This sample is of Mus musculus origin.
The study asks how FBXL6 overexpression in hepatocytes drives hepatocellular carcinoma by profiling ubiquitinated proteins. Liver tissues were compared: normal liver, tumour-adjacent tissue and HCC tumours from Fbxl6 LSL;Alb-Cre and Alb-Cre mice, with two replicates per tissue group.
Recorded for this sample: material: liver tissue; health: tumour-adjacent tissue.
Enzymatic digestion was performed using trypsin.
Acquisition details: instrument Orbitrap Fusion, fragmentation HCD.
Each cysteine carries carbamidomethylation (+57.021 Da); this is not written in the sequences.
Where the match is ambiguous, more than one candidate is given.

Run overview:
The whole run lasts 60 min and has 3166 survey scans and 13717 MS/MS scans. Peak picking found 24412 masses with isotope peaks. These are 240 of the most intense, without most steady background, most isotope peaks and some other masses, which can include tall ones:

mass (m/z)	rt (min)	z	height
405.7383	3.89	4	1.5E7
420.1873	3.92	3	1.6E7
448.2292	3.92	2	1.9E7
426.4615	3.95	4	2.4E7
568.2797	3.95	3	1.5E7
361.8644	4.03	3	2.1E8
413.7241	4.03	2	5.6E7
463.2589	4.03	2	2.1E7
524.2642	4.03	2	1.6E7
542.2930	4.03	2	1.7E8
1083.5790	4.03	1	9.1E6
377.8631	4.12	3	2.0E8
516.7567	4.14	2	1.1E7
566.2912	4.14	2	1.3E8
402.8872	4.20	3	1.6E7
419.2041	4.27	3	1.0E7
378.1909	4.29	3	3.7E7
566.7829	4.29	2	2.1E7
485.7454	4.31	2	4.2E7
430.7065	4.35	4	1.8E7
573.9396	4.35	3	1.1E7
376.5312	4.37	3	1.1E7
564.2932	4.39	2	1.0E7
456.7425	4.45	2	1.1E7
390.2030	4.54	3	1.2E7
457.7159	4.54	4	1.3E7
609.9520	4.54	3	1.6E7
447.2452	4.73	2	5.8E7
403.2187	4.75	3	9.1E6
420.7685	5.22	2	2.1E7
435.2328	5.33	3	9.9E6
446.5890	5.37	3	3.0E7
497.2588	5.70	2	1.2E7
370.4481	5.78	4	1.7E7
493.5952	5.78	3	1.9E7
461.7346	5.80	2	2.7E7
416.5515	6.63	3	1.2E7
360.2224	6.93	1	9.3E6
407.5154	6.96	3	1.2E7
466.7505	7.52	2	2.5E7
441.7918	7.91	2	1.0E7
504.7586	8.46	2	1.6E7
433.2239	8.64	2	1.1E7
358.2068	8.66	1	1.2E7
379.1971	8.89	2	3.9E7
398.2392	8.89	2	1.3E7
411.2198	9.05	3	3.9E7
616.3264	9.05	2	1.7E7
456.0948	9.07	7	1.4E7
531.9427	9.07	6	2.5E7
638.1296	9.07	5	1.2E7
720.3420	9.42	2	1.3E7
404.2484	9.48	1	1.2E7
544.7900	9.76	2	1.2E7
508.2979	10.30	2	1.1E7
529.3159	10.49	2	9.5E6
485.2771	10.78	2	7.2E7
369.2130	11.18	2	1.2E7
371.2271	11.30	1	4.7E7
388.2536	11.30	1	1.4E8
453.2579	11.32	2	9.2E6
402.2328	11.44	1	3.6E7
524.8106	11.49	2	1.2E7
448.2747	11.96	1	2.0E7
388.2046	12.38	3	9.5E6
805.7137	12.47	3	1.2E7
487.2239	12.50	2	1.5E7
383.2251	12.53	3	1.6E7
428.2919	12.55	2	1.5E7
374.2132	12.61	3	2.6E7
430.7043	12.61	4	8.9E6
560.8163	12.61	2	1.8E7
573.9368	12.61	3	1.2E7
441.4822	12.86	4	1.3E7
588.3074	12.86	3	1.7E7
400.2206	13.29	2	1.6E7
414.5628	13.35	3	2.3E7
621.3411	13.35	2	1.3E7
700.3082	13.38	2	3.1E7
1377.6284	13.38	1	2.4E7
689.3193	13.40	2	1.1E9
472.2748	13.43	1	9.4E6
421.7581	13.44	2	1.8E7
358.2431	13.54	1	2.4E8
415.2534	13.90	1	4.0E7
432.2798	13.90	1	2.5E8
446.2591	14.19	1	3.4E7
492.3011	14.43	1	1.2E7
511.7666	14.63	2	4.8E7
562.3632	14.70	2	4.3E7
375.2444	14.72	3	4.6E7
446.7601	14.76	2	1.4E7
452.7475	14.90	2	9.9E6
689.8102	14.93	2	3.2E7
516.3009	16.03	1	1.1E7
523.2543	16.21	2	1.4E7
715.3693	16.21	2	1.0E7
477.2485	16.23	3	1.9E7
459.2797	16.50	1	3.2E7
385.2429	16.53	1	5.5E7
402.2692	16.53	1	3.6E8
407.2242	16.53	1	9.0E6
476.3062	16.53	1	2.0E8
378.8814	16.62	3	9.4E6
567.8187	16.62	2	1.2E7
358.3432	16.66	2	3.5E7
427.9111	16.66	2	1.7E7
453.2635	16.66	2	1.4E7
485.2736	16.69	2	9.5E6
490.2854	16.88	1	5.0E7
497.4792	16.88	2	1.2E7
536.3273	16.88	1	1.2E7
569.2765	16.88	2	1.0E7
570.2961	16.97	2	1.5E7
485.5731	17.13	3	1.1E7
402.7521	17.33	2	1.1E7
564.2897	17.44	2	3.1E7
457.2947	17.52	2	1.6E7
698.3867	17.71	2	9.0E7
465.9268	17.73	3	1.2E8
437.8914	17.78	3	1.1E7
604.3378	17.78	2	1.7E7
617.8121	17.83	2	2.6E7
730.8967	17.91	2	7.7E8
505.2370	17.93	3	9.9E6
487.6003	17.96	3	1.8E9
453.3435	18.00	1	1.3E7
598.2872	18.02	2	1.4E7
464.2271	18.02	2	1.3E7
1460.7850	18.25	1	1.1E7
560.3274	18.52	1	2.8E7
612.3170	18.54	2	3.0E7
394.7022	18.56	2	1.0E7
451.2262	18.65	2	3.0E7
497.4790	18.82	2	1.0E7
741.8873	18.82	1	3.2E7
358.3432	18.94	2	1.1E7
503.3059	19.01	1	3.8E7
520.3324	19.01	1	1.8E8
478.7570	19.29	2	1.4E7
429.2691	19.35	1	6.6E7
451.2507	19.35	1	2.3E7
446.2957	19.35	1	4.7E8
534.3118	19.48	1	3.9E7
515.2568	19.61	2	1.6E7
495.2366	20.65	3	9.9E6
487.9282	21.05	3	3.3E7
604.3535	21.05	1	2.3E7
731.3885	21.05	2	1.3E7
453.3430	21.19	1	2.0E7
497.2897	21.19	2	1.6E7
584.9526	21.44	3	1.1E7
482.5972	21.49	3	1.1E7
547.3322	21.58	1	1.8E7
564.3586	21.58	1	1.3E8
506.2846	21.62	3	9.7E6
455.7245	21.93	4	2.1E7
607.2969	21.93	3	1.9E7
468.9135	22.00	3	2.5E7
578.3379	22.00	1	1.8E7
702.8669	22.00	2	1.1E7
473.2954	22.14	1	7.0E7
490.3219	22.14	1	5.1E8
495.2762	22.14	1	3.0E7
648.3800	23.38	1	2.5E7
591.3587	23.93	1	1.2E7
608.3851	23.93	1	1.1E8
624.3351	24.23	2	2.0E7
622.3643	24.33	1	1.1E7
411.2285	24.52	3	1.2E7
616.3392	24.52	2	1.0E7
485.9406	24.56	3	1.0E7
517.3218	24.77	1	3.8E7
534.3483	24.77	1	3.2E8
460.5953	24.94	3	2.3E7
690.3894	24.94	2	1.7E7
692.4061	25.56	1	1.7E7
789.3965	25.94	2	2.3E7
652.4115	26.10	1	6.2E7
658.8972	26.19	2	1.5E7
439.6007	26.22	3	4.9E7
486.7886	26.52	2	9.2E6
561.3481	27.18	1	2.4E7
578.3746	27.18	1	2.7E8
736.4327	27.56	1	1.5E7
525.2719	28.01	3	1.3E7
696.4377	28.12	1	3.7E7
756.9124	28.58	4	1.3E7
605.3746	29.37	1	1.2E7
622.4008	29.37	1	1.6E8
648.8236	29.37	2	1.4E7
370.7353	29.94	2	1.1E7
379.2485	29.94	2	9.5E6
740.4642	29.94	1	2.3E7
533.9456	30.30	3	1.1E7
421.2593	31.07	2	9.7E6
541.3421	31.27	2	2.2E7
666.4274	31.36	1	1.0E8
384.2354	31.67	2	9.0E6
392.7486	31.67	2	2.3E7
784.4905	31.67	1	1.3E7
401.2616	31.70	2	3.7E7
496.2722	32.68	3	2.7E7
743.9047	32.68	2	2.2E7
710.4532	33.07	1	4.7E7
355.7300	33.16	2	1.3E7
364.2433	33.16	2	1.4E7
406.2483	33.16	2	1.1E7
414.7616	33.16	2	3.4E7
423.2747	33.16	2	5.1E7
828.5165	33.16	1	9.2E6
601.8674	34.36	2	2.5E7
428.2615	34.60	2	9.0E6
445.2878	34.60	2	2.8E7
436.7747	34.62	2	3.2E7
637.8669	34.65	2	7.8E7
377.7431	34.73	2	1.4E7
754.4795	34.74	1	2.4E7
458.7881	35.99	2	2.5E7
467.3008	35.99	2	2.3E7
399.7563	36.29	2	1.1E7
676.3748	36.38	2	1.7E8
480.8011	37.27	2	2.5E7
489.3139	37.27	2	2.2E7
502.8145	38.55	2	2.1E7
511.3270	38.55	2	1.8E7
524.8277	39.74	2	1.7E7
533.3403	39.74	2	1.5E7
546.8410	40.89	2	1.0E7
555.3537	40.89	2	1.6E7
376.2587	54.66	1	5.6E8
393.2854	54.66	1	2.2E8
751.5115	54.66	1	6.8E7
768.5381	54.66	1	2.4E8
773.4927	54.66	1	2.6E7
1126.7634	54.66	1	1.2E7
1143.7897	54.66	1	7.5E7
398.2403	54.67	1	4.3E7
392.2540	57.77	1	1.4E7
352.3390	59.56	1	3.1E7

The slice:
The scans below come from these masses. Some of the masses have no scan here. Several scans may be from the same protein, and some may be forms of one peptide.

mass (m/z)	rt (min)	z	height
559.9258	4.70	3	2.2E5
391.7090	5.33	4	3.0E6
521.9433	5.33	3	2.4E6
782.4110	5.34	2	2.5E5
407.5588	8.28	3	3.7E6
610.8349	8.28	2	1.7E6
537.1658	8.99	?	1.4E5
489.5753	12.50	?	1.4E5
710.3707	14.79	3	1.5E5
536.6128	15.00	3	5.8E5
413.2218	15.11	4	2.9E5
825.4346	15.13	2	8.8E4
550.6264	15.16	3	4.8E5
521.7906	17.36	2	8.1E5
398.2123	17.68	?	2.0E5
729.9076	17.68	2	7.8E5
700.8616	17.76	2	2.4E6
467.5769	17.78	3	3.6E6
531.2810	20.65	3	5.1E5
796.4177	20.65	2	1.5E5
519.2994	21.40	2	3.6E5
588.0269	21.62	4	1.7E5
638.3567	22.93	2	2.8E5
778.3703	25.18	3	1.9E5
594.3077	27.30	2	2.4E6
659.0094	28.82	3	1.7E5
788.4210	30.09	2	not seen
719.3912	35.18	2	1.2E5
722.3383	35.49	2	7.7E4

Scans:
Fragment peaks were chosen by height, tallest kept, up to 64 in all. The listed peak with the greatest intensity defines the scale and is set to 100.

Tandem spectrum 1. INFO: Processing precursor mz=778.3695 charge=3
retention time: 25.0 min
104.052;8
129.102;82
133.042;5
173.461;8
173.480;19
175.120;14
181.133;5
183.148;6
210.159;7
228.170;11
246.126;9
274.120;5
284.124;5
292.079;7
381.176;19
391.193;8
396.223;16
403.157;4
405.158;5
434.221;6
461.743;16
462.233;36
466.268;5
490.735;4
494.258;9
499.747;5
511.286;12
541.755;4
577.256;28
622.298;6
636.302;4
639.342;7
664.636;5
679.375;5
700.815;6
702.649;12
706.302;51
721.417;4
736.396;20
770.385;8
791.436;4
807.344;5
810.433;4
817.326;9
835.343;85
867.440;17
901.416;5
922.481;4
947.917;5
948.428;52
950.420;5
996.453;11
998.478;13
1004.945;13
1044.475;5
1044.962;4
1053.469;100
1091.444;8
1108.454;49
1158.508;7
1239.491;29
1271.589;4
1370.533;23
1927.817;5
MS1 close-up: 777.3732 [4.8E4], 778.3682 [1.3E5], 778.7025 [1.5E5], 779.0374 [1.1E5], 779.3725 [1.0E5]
Proposed sequence: KVPPADLK(gg)MMCLEEDASER
P(correct): 99%
Identified fragments: 104.052 imm. M, 133.042 imm. C(cam), 175.120 y1+, 210.159 b2-H2O+, 228.170 b2+, 246.126 CL-CO internal, 274.120 CL internal, 284.124 PAD internal, 292.079 MC internal, 381.176 PPAD internal, 391.193 y3+, 462.233 y4+, 494.258 PPADL internal, 577.256 y5+, 639.342 PADLK(gg) internal, 702.649 y17+++, 706.302 y6+, 721.417 b7+, 736.396 PPADLK(gg) internal, 770.385 PADLK(gg)M internal, 817.326 y7-H2O+, 835.343 y7+, 948.428 y8+, 1004.945 y16++, 1044.475 y17-H2O++, 1044.962 y17-NH3++, 1053.469 y17++, 1091.444 y9-NH3+, 1108.454 y9+, 1239.491 y10+, 1370.533 y11+

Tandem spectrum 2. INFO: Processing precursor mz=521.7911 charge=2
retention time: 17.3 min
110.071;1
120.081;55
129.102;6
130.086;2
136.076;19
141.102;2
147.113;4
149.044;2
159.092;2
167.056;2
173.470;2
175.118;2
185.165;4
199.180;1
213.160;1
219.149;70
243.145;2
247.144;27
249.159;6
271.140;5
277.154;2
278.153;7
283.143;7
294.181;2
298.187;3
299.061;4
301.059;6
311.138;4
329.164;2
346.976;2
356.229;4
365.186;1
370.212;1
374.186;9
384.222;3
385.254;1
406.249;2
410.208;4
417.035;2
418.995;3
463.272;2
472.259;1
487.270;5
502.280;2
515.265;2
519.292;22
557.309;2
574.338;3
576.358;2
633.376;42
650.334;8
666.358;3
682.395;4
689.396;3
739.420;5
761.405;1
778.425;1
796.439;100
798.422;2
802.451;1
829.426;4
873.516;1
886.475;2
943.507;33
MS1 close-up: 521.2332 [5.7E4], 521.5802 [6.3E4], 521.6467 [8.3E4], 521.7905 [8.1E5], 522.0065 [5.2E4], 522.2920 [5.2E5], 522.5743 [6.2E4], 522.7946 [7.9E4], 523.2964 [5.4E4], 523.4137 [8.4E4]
Proposed sequence: VFYLK(gg)MK
P(correct): 99%
Identified fragments: 120.081 imm. F, 129.102 y1-H2O+, 130.086 y1-NH3+, 136.076 imm. Y, 147.113 y1+, 219.149 a2+, 247.144 b2+, 249.159 YL-CO internal, 277.154 YL internal, 278.153 y2+, 283.143 FY-CO internal, 311.138 FY internal, 356.229 LK(gg) internal, 374.186 K(gg)M internal, 410.208 b3+, 472.259 y6++, 487.270 LK(gg)M internal, 502.280 y3-H2O+, 519.292 YLK(gg) internal, 633.376 y4+, 650.334 YLK(gg)M internal, 666.358 FYLK(gg) internal, 796.439 y5+, 943.507 y6+

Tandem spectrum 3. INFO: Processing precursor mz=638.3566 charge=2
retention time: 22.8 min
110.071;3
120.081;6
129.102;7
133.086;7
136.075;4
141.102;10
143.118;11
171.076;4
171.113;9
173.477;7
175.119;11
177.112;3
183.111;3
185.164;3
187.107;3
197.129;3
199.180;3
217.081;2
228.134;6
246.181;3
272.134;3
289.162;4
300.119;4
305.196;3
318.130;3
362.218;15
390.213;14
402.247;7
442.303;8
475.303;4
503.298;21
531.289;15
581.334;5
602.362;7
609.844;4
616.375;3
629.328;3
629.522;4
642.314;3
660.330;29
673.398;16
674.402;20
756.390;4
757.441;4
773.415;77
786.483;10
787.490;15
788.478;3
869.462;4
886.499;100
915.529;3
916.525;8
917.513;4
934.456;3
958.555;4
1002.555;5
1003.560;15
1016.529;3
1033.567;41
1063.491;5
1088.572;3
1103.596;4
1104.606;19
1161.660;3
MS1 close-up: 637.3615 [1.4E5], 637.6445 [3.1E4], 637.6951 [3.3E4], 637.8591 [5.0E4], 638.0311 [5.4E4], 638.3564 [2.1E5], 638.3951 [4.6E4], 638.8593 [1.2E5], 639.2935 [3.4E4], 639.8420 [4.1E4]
Proposed sequence: K(gg)FILEEINR
P(correct): 99%
Identified fragments: 120.081 imm. F, 175.119 y1+, 228.134 IN internal, 272.134 y2-NH3+, 289.162 y2+, 362.218 a2+, 390.213 b2+, 402.247 y3+, 475.303 a3+, 503.298 b3+, 531.289 y4+, 642.314 y5-H2O+, 660.330 y5+, 756.390 y6-NH3+, 773.415 y6+, 886.499 y7+, 1033.567 y8+

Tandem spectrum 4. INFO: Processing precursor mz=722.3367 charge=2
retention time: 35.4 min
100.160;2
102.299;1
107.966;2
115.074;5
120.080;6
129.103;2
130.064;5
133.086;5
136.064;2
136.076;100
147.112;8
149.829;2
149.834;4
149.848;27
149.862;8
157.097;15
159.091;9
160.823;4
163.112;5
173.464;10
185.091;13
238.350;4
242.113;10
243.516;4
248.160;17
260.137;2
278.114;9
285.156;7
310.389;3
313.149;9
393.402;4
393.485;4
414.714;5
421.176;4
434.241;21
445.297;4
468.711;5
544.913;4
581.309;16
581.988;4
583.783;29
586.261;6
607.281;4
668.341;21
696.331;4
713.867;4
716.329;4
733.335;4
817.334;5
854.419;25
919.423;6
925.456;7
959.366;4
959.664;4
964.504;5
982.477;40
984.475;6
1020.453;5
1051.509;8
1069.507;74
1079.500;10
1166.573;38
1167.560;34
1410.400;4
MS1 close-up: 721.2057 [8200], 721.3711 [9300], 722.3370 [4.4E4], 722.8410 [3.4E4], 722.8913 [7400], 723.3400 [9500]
Proposed sequence: GGYPSGAWSFWTK
P(correct): 99%
Identified fragments: 120.080 imm. F, 129.103 y1-H2O+, 136.076 imm. Y, 147.112 y1+, 157.097 PS-CO internal, 159.091 imm. W, 185.091 PS internal, 242.113 PSG internal, 248.160 y2+, 278.114 b3+, 313.149 PSGA internal, 434.241 y3+, 581.309 y4+, 583.783 y10++, 586.261 PSGAWS internal, 668.341 y5+, 854.419 y6+, 925.456 y7+, 982.477 y8+, 1051.509 y9-H2O+, 1069.507 y9+, 1166.573 y10+

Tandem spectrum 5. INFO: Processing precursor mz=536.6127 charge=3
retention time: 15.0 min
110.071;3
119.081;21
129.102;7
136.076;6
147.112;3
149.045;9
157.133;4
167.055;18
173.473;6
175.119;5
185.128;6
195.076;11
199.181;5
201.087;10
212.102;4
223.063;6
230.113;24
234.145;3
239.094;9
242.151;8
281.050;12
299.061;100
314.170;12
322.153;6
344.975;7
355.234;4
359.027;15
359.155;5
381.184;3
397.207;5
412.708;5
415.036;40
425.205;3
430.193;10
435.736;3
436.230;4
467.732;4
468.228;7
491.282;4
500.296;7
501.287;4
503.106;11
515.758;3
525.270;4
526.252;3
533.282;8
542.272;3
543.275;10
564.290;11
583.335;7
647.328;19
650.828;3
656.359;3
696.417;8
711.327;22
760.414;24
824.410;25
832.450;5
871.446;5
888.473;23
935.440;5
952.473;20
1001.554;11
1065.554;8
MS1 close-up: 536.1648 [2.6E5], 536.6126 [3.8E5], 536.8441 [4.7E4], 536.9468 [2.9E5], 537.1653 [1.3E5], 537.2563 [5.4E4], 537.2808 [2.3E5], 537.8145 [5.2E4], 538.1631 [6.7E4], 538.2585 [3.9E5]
Proposed sequence: TQEAIIQIM(ox)K(gg)M(ox)R
P(correct): 99%
Identified fragments: 175.119 y1+, 212.102 b2-H2O+, 230.113 b2+, 314.170 EAI internal, 322.153 y2+, 355.234 IIQ internal, 359.155 b3+, 412.708 y5++, 430.193 b4+, 468.228 y6-NH3++, 500.296 y3-CH4SO+, 525.270 b5-H2O+, 526.252 b5-NH3+, 533.282 y7++, 543.275 b5+, 564.290 y3+, 647.328 y4-CH4SO+, 656.359 b6+, 711.327 y4+, 760.414 y5-CH4SO+, 824.410 y5+, 888.473 y6-CH4SO+, 935.440 y6-NH3+, 952.473 y6+, 1001.554 y7-CH4SO+, 1065.554 y7+

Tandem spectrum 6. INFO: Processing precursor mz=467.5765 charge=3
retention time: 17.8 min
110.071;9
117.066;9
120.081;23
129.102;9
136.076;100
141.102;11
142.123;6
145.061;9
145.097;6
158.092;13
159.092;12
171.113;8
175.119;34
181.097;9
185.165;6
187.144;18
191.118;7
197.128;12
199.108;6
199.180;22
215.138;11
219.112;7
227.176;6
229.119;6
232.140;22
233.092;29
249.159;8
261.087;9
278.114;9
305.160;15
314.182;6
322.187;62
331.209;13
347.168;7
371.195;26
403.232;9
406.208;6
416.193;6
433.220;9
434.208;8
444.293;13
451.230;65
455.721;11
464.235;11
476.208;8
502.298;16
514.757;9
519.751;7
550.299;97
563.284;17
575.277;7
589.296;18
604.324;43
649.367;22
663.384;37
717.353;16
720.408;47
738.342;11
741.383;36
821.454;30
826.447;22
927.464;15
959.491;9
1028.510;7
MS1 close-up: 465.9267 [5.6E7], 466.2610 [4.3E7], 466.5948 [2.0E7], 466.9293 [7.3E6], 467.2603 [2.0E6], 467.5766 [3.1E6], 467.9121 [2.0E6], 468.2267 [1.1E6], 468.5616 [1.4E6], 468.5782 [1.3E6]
Proposed sequence: GSSTK(gg)YLVEFR
P(correct): 99%
Identified fragments: 117.066 a2+, 120.081 imm. F, 136.076 imm. Y, 145.061 b2+, 158.092 y1-NH3+, 175.119 y1+, 229.119 VE internal, 305.160 y2-NH3+, 322.187 y2+, 406.208 K(gg)Y internal, 433.220 y3-H2O+, 451.230 y3+, 550.299 y4+, 575.277 b5+, 663.384 y5+, 738.342 b6+, 826.447 y6+

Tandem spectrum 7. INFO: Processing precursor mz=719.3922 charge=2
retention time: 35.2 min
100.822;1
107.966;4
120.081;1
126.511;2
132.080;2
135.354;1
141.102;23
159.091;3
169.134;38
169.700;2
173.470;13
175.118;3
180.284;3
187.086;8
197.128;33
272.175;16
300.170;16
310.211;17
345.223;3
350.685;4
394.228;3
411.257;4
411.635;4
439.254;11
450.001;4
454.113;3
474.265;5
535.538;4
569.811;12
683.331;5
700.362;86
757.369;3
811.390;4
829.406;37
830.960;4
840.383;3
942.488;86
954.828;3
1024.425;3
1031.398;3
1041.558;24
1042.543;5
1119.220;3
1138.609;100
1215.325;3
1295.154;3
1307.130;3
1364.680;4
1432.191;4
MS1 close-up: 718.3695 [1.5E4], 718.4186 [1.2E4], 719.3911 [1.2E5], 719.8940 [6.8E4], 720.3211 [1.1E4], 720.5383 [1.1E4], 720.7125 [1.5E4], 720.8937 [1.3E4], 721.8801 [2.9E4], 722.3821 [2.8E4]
Proposed sequence: LWPVLEPEEVAR
P(correct): 99%
Identified fragments: 159.091 imm. W, 169.134 PV-CO internal, 175.118 y1+, 197.128 PV internal, 272.175 a2+, 300.170 b2+, 310.211 PVL internal, 345.223 y3+, 350.685 y6++, 439.254 PVLE internal, 474.265 y4+, 569.811 y10++, 683.331 y6-NH3+, 700.362 y6+, 811.390 y7-H2O+, 829.406 y7+, 942.488 y8+, 1041.558 y9+, 1138.609 y10+

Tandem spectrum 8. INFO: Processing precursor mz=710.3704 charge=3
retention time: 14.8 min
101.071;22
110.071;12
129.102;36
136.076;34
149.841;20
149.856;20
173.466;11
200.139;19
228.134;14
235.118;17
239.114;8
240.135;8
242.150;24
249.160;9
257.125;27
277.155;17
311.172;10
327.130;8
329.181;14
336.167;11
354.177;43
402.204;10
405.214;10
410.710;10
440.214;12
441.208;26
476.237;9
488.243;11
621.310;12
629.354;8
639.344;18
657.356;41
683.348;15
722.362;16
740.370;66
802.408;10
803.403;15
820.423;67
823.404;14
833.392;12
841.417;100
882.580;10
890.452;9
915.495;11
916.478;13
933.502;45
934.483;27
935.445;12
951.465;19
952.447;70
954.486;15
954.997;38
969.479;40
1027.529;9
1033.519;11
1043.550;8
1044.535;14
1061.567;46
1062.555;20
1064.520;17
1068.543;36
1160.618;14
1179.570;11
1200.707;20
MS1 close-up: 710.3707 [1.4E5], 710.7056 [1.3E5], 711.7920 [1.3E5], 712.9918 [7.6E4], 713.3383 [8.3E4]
Proposed sequence: AKENTIYLQVQTGK(gg)SPHT
P(correct): 99%
Identified fragments: 101.071 imm. Q, 110.071 imm. H, 136.076 imm. Y, 200.139 b2+, 228.134 QV internal, 235.118 PH internal, 239.114 y2-H2O+, 242.150 LQ internal, 249.160 IY-CO internal, 257.125 y2+, 277.155 IY internal, 311.172 b3-H2O+, 329.181 b3+, 336.167 y3-H2O+, 354.177 y3+, 402.204 b7-NH3++, 405.214 YLQ internal, 410.710 b7++, 441.208 y4+, 476.237 y8-H2O++, 488.243 TGK(gg)S internal, 639.344 b6-H2O+, 657.356 b6+, 683.348 y5+, 722.362 y6-H2O+, 740.370 y6+, 802.408 b7-H2O+, 820.423 b7+, 823.404 y7-H2O+, 841.417 y7+, 915.495 b8-H2O+, 916.478 b8-NH3+, 933.502 b8+, 951.465 y8-H2O+, 952.447 y8-NH3+, 969.479 y8+, 1043.550 b9-H2O+, 1044.535 b9-NH3+, 1061.567 b9+, 1068.543 y9+, 1160.618 b10+, 1179.570 y10-NH3+

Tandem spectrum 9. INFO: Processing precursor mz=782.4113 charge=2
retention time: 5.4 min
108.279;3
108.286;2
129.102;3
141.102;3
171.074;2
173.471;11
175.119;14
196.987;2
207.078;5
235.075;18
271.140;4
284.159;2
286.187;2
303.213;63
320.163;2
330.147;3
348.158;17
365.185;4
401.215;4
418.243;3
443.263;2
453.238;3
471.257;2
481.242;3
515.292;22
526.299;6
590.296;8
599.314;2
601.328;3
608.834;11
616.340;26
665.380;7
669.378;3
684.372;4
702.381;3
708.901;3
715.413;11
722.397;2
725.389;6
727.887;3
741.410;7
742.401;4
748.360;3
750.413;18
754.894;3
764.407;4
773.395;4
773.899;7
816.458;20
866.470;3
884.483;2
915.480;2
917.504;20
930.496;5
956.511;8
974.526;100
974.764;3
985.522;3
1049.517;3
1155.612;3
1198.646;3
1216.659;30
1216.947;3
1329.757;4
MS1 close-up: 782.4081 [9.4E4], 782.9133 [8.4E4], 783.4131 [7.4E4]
Proposed sequence: M(ox)SLK(gg)GTTVTPDKR
P(correct): 99%
Identified fragments: 175.119 y1+, 207.078 a2+, 235.075 b2+, 284.159 b3-CH4SO+, 286.187 y2-NH3+, 303.213 y2+, 320.163 a3+, 330.147 b3-H2O+, 348.158 b3+, 401.215 y3-NH3+, 418.243 y3+, 443.263 SLK(gg) internal, 515.292 y4+, 526.299 b4-CH4SO+, 590.296 b4+, 599.314 y5-NH3+, 608.834 y10++, 616.340 y5+, 665.380 y11++, 684.372 b6-CH4SO+, 708.901 y12++, 715.413 y6+, 748.360 b6+, 750.413 prec-CH4SO++, 773.899 prec-NH3++, 816.458 y7+, 884.483 b8-CH4SO+, 917.504 y8+, 956.511 y9-H2O+, 974.526 y9+, 1049.517 b9+, 1198.646 y10-H2O+, 1216.659 y10+, 1329.757 y11+

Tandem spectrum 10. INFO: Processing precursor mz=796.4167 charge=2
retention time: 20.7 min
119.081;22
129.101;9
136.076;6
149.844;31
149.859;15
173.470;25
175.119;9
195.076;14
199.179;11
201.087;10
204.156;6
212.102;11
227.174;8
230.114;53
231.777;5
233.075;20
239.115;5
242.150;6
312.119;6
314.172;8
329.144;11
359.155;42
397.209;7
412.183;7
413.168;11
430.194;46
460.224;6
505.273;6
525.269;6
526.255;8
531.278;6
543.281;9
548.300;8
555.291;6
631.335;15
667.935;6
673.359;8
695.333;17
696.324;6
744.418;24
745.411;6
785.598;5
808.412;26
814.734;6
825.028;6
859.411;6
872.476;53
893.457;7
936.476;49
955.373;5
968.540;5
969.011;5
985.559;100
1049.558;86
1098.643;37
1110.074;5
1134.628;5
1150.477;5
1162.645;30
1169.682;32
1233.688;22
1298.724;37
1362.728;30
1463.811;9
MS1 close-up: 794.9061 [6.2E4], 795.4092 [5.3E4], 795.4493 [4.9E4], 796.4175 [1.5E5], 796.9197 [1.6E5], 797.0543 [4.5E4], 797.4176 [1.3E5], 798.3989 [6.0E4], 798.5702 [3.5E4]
Relative to scan 5, this peptide measures about 16.00 Da lighter. The peaks in common include scan 5's b2+, b3+, b4+, b5+ and y1+. Shifted by that mass: that scan's y3+ to 548.300, y4+ to 695.333, y5+ to 808.412, y6+ to 936.476, y7+ to 1049.558.
Proposed sequence: TQEAIIQIM(ox)K(gg)MR
P(correct): 95%
Identified fragments: 175.119 y1+, 199.179 II-CO internal, 201.087 EA internal, 212.102 b2-H2O+, 227.174 II internal, 230.114 b2+, 242.150 IQ internal, 314.172 EAI internal, 329.144 QEA internal, 359.155 b3+, 412.183 b4-H2O+, 413.168 b4-NH3+, 430.194 b4+, 460.224 y6-NH3++, 525.269 b5-H2O+, 526.255 b5-NH3+, 543.281 b5+, 548.300 y3+, 631.335 y4-CH4SO+, 673.359 y10-NH3++, 695.333 y4+, 744.418 y5-CH4SO+, 808.412 y5+, 872.476 y6-CH4SO+, 936.476 y6+, 985.559 y7-CH4SO+, 1049.558 y7+, 1098.643 y8-CH4SO+, 1162.645 y8+, 1169.682 y9-CH4SO+, 1233.688 y9+, 1298.724 y10-CH4SO+, 1362.728 y10+

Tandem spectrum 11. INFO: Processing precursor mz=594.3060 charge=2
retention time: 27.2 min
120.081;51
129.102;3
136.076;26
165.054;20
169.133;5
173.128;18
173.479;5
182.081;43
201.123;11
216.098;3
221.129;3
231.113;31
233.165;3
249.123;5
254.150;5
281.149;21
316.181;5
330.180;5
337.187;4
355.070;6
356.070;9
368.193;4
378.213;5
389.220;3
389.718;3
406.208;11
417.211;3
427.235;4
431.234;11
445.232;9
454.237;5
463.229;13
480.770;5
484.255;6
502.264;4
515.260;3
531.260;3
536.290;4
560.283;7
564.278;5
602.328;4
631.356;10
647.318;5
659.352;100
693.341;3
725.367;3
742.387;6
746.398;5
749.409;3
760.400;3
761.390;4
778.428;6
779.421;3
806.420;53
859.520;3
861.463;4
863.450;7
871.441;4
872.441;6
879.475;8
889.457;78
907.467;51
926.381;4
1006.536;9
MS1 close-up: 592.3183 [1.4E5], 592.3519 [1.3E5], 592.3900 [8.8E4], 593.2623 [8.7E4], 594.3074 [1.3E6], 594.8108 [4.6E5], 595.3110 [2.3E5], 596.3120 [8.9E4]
Proposed sequence: K(gg)YGPVFTVY
P(correct): 99%
Identified fragments: 120.081 imm. F, 136.076 imm. Y, 173.128 TV-CO internal, 182.081 y1+, 201.123 TV internal, 221.129 FT-CO internal, 231.113 FT-H2O internal, 249.123 FT internal, 254.150 GPV internal, 281.149 y2+, 330.180 b5++, 378.213 a2+, 406.208 b2+, 417.211 YGPV internal, 445.232 b7-H2O++, 454.237 b7++, 463.229 b3+, 560.283 b4+, 631.356 a5+, 659.352 b5+, 778.428 a6+, 806.420 b6+, 879.475 a7+, 889.457 b7-H2O+, 907.467 b7+, 1006.536 b8+

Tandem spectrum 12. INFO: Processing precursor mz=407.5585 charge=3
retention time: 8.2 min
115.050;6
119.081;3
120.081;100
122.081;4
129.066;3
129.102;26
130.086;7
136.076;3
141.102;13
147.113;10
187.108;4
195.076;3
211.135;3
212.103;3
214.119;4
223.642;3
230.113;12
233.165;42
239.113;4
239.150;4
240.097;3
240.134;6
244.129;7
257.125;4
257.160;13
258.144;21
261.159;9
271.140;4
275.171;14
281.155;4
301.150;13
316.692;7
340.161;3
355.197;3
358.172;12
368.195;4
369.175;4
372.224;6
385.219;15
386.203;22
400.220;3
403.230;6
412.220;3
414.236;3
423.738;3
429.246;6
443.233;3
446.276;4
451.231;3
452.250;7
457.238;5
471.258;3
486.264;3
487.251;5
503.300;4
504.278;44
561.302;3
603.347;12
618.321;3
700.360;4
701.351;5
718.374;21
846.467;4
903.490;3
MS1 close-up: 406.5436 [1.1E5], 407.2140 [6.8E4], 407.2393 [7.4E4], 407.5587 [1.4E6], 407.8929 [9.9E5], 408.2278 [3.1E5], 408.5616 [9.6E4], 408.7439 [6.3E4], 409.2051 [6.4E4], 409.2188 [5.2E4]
Proposed sequence: FLK(gg)DVTQQK
P(correct): 99%
Identified fragments: 120.081 imm. F, 129.102 y1-H2O+, 130.086 y1-NH3+, 147.113 y1+, 212.103 TQ-H2O internal, 230.113 TQ internal, 233.165 a2+, 244.129 y4-NH3++, 257.125 QQ internal, 257.160 y2-H2O+, 258.144 y2-NH3+, 261.159 b2+, 275.171 y2+, 301.150 b4-NH3++, 358.172 K(gg)D internal, 385.219 y3-H2O+, 386.203 y3-NH3+, 403.230 y3+, 457.238 K(gg)DV internal, 471.258 LK(gg)D internal, 486.264 y4-H2O+, 487.251 y4-NH3+, 503.300 b3+, 504.278 y4+, 603.347 y5+, 618.321 b4+, 700.360 b5-NH3+, 701.351 y6-NH3+, 718.374 y6+

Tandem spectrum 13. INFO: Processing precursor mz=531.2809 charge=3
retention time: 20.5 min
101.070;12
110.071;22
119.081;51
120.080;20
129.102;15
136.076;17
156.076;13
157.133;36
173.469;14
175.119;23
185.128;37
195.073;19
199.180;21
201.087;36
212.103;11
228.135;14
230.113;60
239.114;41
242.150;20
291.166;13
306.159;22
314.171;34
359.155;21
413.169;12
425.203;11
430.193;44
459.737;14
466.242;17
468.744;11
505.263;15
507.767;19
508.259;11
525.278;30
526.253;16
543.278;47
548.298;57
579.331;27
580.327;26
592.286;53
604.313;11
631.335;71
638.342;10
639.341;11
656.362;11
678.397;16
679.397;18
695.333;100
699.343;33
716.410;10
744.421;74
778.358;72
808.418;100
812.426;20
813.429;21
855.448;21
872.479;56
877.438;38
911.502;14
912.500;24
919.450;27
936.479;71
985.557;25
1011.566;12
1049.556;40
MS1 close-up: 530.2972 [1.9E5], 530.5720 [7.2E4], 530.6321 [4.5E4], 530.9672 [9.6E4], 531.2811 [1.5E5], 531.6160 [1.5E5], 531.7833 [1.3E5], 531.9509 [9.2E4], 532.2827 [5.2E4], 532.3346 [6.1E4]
The same neutral mass as scan 10, at another charge and at about the same time. Recurring here: scan 10's b4+, b5+, y1+, y3+, y4+, y5+, y6+ and y7+.
Proposed sequence: TQEAIIQIM(ox)K(gg)MR
P(correct): 99%
Identified fragments: 101.070 imm. Q, 175.119 y1+, 212.103 b2-H2O+, 230.113 b2+, 306.159 y2+, 314.171 EAI internal, 359.155 b3+, 413.169 b4-NH3+, 430.193 b4+, 468.744 y6++, 525.278 y7++, 526.253 b5-NH3+, 543.278 b5+, 548.298 y3+, 631.335 y4-CH4SO+, 639.341 b6-NH3+, 656.362 b6+, 695.333 y4+, 744.421 y5-CH4SO+, 808.418 y5+, 872.479 y6-CH4SO+, 919.450 y6-NH3+, 936.479 y6+, 985.557 y7-CH4SO+, 1049.556 y7+

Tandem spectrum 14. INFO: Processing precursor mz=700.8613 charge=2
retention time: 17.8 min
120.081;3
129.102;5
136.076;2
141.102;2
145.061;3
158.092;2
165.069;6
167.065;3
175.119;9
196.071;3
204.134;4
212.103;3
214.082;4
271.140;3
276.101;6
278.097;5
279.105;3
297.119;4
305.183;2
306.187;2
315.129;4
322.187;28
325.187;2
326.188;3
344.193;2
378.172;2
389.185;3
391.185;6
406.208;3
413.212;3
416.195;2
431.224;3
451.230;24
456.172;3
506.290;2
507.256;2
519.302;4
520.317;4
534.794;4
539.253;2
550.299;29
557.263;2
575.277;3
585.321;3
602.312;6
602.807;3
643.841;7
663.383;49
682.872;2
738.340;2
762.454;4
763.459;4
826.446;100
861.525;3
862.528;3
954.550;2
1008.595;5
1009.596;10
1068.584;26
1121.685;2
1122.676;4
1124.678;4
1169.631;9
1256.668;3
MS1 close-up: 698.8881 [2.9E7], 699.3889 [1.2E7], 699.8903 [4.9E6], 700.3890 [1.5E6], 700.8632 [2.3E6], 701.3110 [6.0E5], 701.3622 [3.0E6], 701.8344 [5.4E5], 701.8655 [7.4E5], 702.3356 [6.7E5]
Same neutral mass as scan 6, at another charge and at about the same time. The peaks in common include scan 6's b5+, b6+, y1+, y2+, y3+, y4+, y5+ and y6+.
Proposed sequence: GSSTK(gg)YLVEFR
P(correct): 99%
Identified fragments: 120.081 imm. F, 136.076 imm. Y, 145.061 b2+, 158.092 y1-NH3+, 175.119 y1+, 214.082 b3-H2O+, 315.129 b4-H2O+, 322.187 y2+, 344.193 TK(gg) internal, 406.208 K(gg)Y internal, 413.212 STK(gg)-H2O internal, 431.224 STK(gg) internal, 451.230 y3+, 507.256 TK(gg)Y internal, 534.794 y7++, 550.299 y4+, 557.263 b5-H2O+, 575.277 b5+, 585.321 y8++, 663.383 y5+, 738.340 b6+, 826.446 y6+, 1068.584 y7+, 1169.631 y8+, 1256.668 y9+

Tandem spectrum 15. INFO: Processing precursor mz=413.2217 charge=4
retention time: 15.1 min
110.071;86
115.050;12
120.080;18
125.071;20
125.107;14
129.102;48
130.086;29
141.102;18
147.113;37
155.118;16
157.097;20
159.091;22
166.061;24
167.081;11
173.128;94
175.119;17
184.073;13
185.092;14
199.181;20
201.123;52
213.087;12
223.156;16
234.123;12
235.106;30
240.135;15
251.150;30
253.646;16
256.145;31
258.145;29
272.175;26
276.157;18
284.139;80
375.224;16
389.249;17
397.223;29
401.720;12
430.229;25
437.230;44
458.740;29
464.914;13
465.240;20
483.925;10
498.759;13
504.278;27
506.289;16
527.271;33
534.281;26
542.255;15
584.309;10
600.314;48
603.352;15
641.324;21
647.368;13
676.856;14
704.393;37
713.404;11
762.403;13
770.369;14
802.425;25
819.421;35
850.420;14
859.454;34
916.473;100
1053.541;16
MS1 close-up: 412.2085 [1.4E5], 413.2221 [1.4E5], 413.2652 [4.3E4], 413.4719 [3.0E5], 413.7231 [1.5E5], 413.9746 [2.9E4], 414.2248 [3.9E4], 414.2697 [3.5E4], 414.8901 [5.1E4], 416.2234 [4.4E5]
Proposed sequence: LSPWIHPDSK(gg)VEK
P(correct): 99%
Identified fragments: 110.071 imm. H, 129.102 y1-H2O+, 130.086 y1-NH3+, 147.113 y1+, 159.091 imm. W, 173.128 a2+, 201.123 b2+, 258.145 y2-H2O+, 276.157 y2+, 375.224 y3+, 397.223 PWI internal, 437.230 WIH internal, 458.740 y7++, 483.925 y11+++, 527.271 y8++, 534.281 PWIH internal, 542.255 PDSK(gg) internal, 641.324 PDSK(gg)V internal, 676.856 y10++, 704.393 y5+, 770.369 PDSK(gg)VE internal, 819.421 y6+, 916.473 y7+, 1053.541 y8+

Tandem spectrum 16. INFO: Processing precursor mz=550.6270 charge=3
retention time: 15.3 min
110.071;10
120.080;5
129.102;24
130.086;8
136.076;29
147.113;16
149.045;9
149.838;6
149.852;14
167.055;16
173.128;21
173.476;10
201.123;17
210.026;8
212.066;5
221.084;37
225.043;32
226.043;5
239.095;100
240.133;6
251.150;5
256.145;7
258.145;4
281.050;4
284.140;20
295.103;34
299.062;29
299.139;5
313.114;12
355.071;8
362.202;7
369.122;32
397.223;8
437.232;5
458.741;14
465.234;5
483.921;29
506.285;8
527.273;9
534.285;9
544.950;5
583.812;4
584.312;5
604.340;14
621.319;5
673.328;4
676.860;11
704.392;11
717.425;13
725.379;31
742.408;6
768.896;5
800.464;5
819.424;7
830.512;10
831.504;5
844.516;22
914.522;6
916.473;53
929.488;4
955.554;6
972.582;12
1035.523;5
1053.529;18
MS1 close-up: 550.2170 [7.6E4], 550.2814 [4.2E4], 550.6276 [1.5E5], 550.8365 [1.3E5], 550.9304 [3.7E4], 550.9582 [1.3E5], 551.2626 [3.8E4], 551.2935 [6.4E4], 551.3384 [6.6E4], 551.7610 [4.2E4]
Same neutral mass as scan 15, at another charge and at about the same time. Recurring here: scan 15's y5+, y6+, y7+, y7++, y8+, y8++, y10++ and y11+++.
Proposed sequence: LSPWIHPDSK(gg)VEK
P(correct): 99%
Identified fragments: 110.071 imm. H, 129.102 y1-H2O+, 130.086 y1-NH3+, 147.113 y1+, 173.128 a2+, 201.123 b2+, 258.145 y2-H2O+, 397.223 PWI internal, 437.232 WIH internal, 458.741 y7++, 483.921 y11+++, 527.273 y8++, 534.285 PWIH internal, 544.950 prec-NH3+++, 583.812 y9++, 584.312 y9++ isotope, 676.860 y10++, 704.392 y5+, 725.379 y11++, 768.896 y12++, 819.424 y6+, 916.473 y7+, 1035.523 y8-H2O+, 1053.529 y8+

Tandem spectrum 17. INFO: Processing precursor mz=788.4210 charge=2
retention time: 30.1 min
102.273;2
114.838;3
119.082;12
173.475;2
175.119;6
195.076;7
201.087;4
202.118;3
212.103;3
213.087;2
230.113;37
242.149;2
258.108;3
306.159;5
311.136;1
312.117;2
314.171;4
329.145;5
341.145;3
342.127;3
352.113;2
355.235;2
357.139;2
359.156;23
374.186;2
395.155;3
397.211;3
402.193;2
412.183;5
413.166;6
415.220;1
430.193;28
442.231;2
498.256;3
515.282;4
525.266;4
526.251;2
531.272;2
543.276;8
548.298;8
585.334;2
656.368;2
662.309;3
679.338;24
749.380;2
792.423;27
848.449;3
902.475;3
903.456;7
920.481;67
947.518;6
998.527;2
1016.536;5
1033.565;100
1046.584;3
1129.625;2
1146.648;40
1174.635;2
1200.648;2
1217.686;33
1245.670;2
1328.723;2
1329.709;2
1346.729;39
Against scan 10, this peptide measures about 15.99 Da lighter. Recurring here: scan 10's b2+, b3+, b4+, b5+, y1+ and y3+. Moved by the same mass: that scan's y4+ to 679.338, y5+ to 792.423, y6+ to 920.481, y7+ to 1033.565, y8+ to 1146.648.
Proposed sequence: TQEAIIQIMK(gg)MR
P(correct): 99%
Identified fragments: 175.119 y1+, 201.087 EA internal, 202.118 a2+, 212.103 b2-H2O+, 213.087 b2-NH3+, 230.113 b2+, 242.149 IQ internal, 258.108 QE internal, 306.159 y2+, 311.136 QEA-H2O internal, 314.171 EAI internal, 329.145 QEA internal, 341.145 b3-H2O+, 342.127 b3-NH3+, 355.235 IIQ internal, 359.156 b3+, 374.186 MK(gg) internal, 412.183 b4-H2O+, 413.166 b4-NH3+, 430.193 b4+, 442.231 QEAI internal, 515.282 a5+, 525.266 b5-H2O+, 526.251 b5-NH3+, 531.272 y3-NH3+, 543.276 b5+, 548.298 y3+, 656.368 b6+, 662.309 y4-NH3+, 679.338 y4+, 792.423 y5+, 903.456 y6-NH3+, 920.481 y6+, 1016.536 y7-NH3+, 1033.565 y7+, 1129.625 y8-NH3+, 1146.648 y8+, 1200.648 y9-NH3+, 1217.686 y9+, 1328.723 y10-H2O+, 1329.709 y10-NH3+, 1346.729 y10+
Likely also present: AMGAAQVVVTDLSASR (2+), giving 749.380 y7+, 848.449 y8+, 947.518 y9+, 1046.584 y10+, 1174.635 y11+

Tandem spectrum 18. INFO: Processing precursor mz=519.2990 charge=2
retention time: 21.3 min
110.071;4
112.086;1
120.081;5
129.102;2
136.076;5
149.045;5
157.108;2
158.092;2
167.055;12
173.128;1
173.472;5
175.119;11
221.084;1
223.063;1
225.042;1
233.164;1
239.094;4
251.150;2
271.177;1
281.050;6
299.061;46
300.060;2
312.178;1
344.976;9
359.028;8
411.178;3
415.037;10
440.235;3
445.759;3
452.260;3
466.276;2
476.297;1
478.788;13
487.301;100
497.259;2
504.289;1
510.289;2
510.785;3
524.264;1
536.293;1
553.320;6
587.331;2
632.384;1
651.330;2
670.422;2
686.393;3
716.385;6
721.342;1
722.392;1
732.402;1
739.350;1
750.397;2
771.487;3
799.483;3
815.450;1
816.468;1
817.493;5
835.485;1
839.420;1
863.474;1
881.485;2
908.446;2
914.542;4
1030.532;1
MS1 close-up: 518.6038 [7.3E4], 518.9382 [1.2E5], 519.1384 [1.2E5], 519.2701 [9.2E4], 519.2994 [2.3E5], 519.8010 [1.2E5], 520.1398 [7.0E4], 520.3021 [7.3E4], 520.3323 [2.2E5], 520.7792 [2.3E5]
Proposed sequence: RFSLM(ox)VLR
P(correct): 90%
Identified fragments: 112.086 imm. R-NH3, 120.081 imm. F, 157.108 y1-H2O+, 158.092 y1-NH3+, 175.119 y1+, 271.177 y2-NH3+, 476.297 a4+, 487.301 prec-CH4SO++, 504.289 b4+, 510.289 prec-H2O++, 510.785 prec-NH3++, 587.331 b5-CH4SO+, 651.330 b5+, 670.422 y6-CH4SO+, 686.393 b6-CH4SO+, 750.397 b6+, 799.483 b7-CH4SO+, 817.493 y7-CH4SO+, 835.485 a7+, 863.474 b7+, 881.485 y7+

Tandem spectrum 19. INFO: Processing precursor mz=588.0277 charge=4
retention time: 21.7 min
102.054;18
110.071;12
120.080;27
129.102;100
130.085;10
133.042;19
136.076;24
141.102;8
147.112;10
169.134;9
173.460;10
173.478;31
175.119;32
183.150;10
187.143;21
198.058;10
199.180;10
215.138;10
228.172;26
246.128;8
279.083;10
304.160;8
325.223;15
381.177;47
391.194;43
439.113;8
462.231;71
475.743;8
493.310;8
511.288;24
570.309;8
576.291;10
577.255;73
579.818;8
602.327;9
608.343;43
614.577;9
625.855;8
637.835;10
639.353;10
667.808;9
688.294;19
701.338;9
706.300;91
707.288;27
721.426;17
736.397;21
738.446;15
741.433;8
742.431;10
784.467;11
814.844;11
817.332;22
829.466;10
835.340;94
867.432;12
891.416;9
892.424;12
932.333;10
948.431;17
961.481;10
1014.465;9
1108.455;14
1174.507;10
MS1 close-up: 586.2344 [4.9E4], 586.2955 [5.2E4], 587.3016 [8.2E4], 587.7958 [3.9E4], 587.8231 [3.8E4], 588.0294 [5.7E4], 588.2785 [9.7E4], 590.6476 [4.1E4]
Compared with scan 1, the neutral mass is about 16.00 Da heavier. Shared peaks include that scan's y1+, y3+, y4+, y5+, y6+, y7+, y8+ and y9+.
Proposed sequence: KVPPADLK(gg)M(ox)MCLEEDASER
P(correct): 65%
Close rivals: KVPPADLK(gg)MM(ox)CLEEDASER, 35%
Identified fragments, assuming the first: 102.054 imm. E, 133.042 imm. C(cam), 175.119 y1+, 228.172 b2+, 279.083 M(ox)M internal, 304.160 y2+, 325.223 b3+, 381.177 PPAD internal, 391.194 y3+, 439.113 M(ox)MC internal, 462.231 y4+, 493.310 b5+, 577.255 y5+, 608.343 b6+, 688.294 y6-H2O+, 701.338 b11++, 706.300 y6+, 721.426 b7+, 736.397 PPADLK(gg) internal, 814.844 y12++, 817.332 y7-H2O+, 835.340 y7+, 948.431 y8+, 1014.465 b17-H2O++, 1108.455 y9+

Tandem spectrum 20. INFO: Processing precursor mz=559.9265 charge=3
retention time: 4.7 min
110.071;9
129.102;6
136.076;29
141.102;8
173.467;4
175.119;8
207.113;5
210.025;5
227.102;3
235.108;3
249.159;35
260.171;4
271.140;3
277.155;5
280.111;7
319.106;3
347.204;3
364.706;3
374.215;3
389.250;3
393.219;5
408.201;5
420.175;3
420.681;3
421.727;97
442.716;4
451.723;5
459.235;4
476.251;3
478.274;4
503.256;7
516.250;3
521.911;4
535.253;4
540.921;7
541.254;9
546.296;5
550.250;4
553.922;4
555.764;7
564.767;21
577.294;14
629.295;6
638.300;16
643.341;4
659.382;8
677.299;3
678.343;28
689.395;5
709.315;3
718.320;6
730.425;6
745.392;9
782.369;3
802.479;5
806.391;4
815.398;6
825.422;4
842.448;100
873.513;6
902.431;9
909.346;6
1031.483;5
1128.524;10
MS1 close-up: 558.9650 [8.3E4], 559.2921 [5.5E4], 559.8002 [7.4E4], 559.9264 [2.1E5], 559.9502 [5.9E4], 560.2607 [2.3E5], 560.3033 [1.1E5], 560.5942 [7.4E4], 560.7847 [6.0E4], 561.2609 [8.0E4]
Proposed sequence: K(gg)CFPESHTTEATR
P(correct): 99%
Identified fragments: 110.071 imm. H, 175.119 y1+, 347.204 y3+, 408.201 y7++, 442.716 y8-H2O++, 451.723 y8++, 476.251 y4+, 516.250 y9++, 550.250 b3+, 553.922 prec-H2O+++, 555.764 y10-H2O++, 564.767 y10++, 577.294 y5+, 629.295 b4-H2O+, 638.300 y11++, 678.343 y6+, 709.315 y12-H2O++, 718.320 y12++, 815.398 y7+, 902.431 y8+, 1031.483 y9+, 1128.524 y10+

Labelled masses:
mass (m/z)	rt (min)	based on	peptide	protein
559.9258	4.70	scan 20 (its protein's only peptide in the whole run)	K(gg)CFPESHTTEATR	Blmh (rests on one peptide)
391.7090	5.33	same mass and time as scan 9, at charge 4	M(ox)SLK(gg)GTTVTPDKR	Adrm1
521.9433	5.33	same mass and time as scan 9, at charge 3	M(ox)SLK(gg)GTTVTPDKR	Adrm1
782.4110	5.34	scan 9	M(ox)SLK(gg)GTTVTPDKR	Adrm1
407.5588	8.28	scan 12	FLK(gg)DVTQQK	Cyp2c70
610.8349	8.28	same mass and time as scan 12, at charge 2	FLK(gg)DVTQQK	Cyp2c70
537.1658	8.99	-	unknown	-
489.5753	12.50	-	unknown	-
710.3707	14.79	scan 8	AKENTIYLQVQTGK(gg)SPHT	Slc22a1
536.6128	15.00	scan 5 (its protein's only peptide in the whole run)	TQEAIIQIM(ox)K(gg)M(ox)R	Cul5 (rests on one peptide)
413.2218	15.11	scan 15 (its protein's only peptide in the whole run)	LSPWIHPDSK(gg)VEK	Prmt5 (rests on one peptide)
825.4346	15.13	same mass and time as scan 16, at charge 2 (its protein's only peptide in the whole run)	LSPWIHPDSK(gg)VEK	Prmt5 (rests on one peptide)
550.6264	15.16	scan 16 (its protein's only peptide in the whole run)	LSPWIHPDSK(gg)VEK	Prmt5 (rests on one peptide)
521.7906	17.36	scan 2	VFYLK(gg)MK	Ywhab (or a close relative)
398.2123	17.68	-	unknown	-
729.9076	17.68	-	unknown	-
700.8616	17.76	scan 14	GSSTK(gg)YLVEFR	Adrm1
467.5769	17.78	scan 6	GSSTK(gg)YLVEFR	Adrm1
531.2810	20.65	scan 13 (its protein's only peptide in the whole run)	TQEAIIQIM(ox)K(gg)MR	Cul5 (rests on one peptide)
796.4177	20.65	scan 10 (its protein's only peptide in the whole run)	TQEAIIQIM(ox)K(gg)MR	Cul5 (rests on one peptide)
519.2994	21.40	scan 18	RFSLM(ox)VLR	Cyp2c70
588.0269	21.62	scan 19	KVPPADLK(gg)M(ox)MCLEEDASER (site uncertain)	Slc22a1
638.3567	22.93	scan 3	K(gg)FILEEINR	Cyp2c70
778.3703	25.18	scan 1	KVPPADLK(gg)MMCLEEDASER	Slc22a1
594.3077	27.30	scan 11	K(gg)YGPVFTVY	Cyp2c70 (or a close relative)
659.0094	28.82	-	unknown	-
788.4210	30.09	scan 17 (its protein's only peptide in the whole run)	TQEAIIQIMK(gg)MR	Cul5 (rests on one peptide)
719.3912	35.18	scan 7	LWPVLEPEEVAR	Hsd17b13
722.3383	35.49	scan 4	GGYPSGAWSFWTK	Ctsb

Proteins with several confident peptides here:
- Scans 1, 8 and 19: 2 peptides of Solute carrier family 22 member 1 (Slc22a1, O08966). These scans cover residues 312-330 and 539-556 of its 556 residues.
- Scans 3, 11, 12 and 18: 4 peptides of Cytochrome P450 2C70 (Cyp2c70, Q91W64). These scans cover residues 60-68, 125-132 and 232-249 of its 489 residues. 1 of the peptides could also come from a close relative.
- Scans 6, 9 and 14: 2 peptides of Proteasomal ubiquitin receptor ADRM1 (Adrm1, Q9JKV1). These scans cover residues 17-27 and 31-43 of its 407 residues.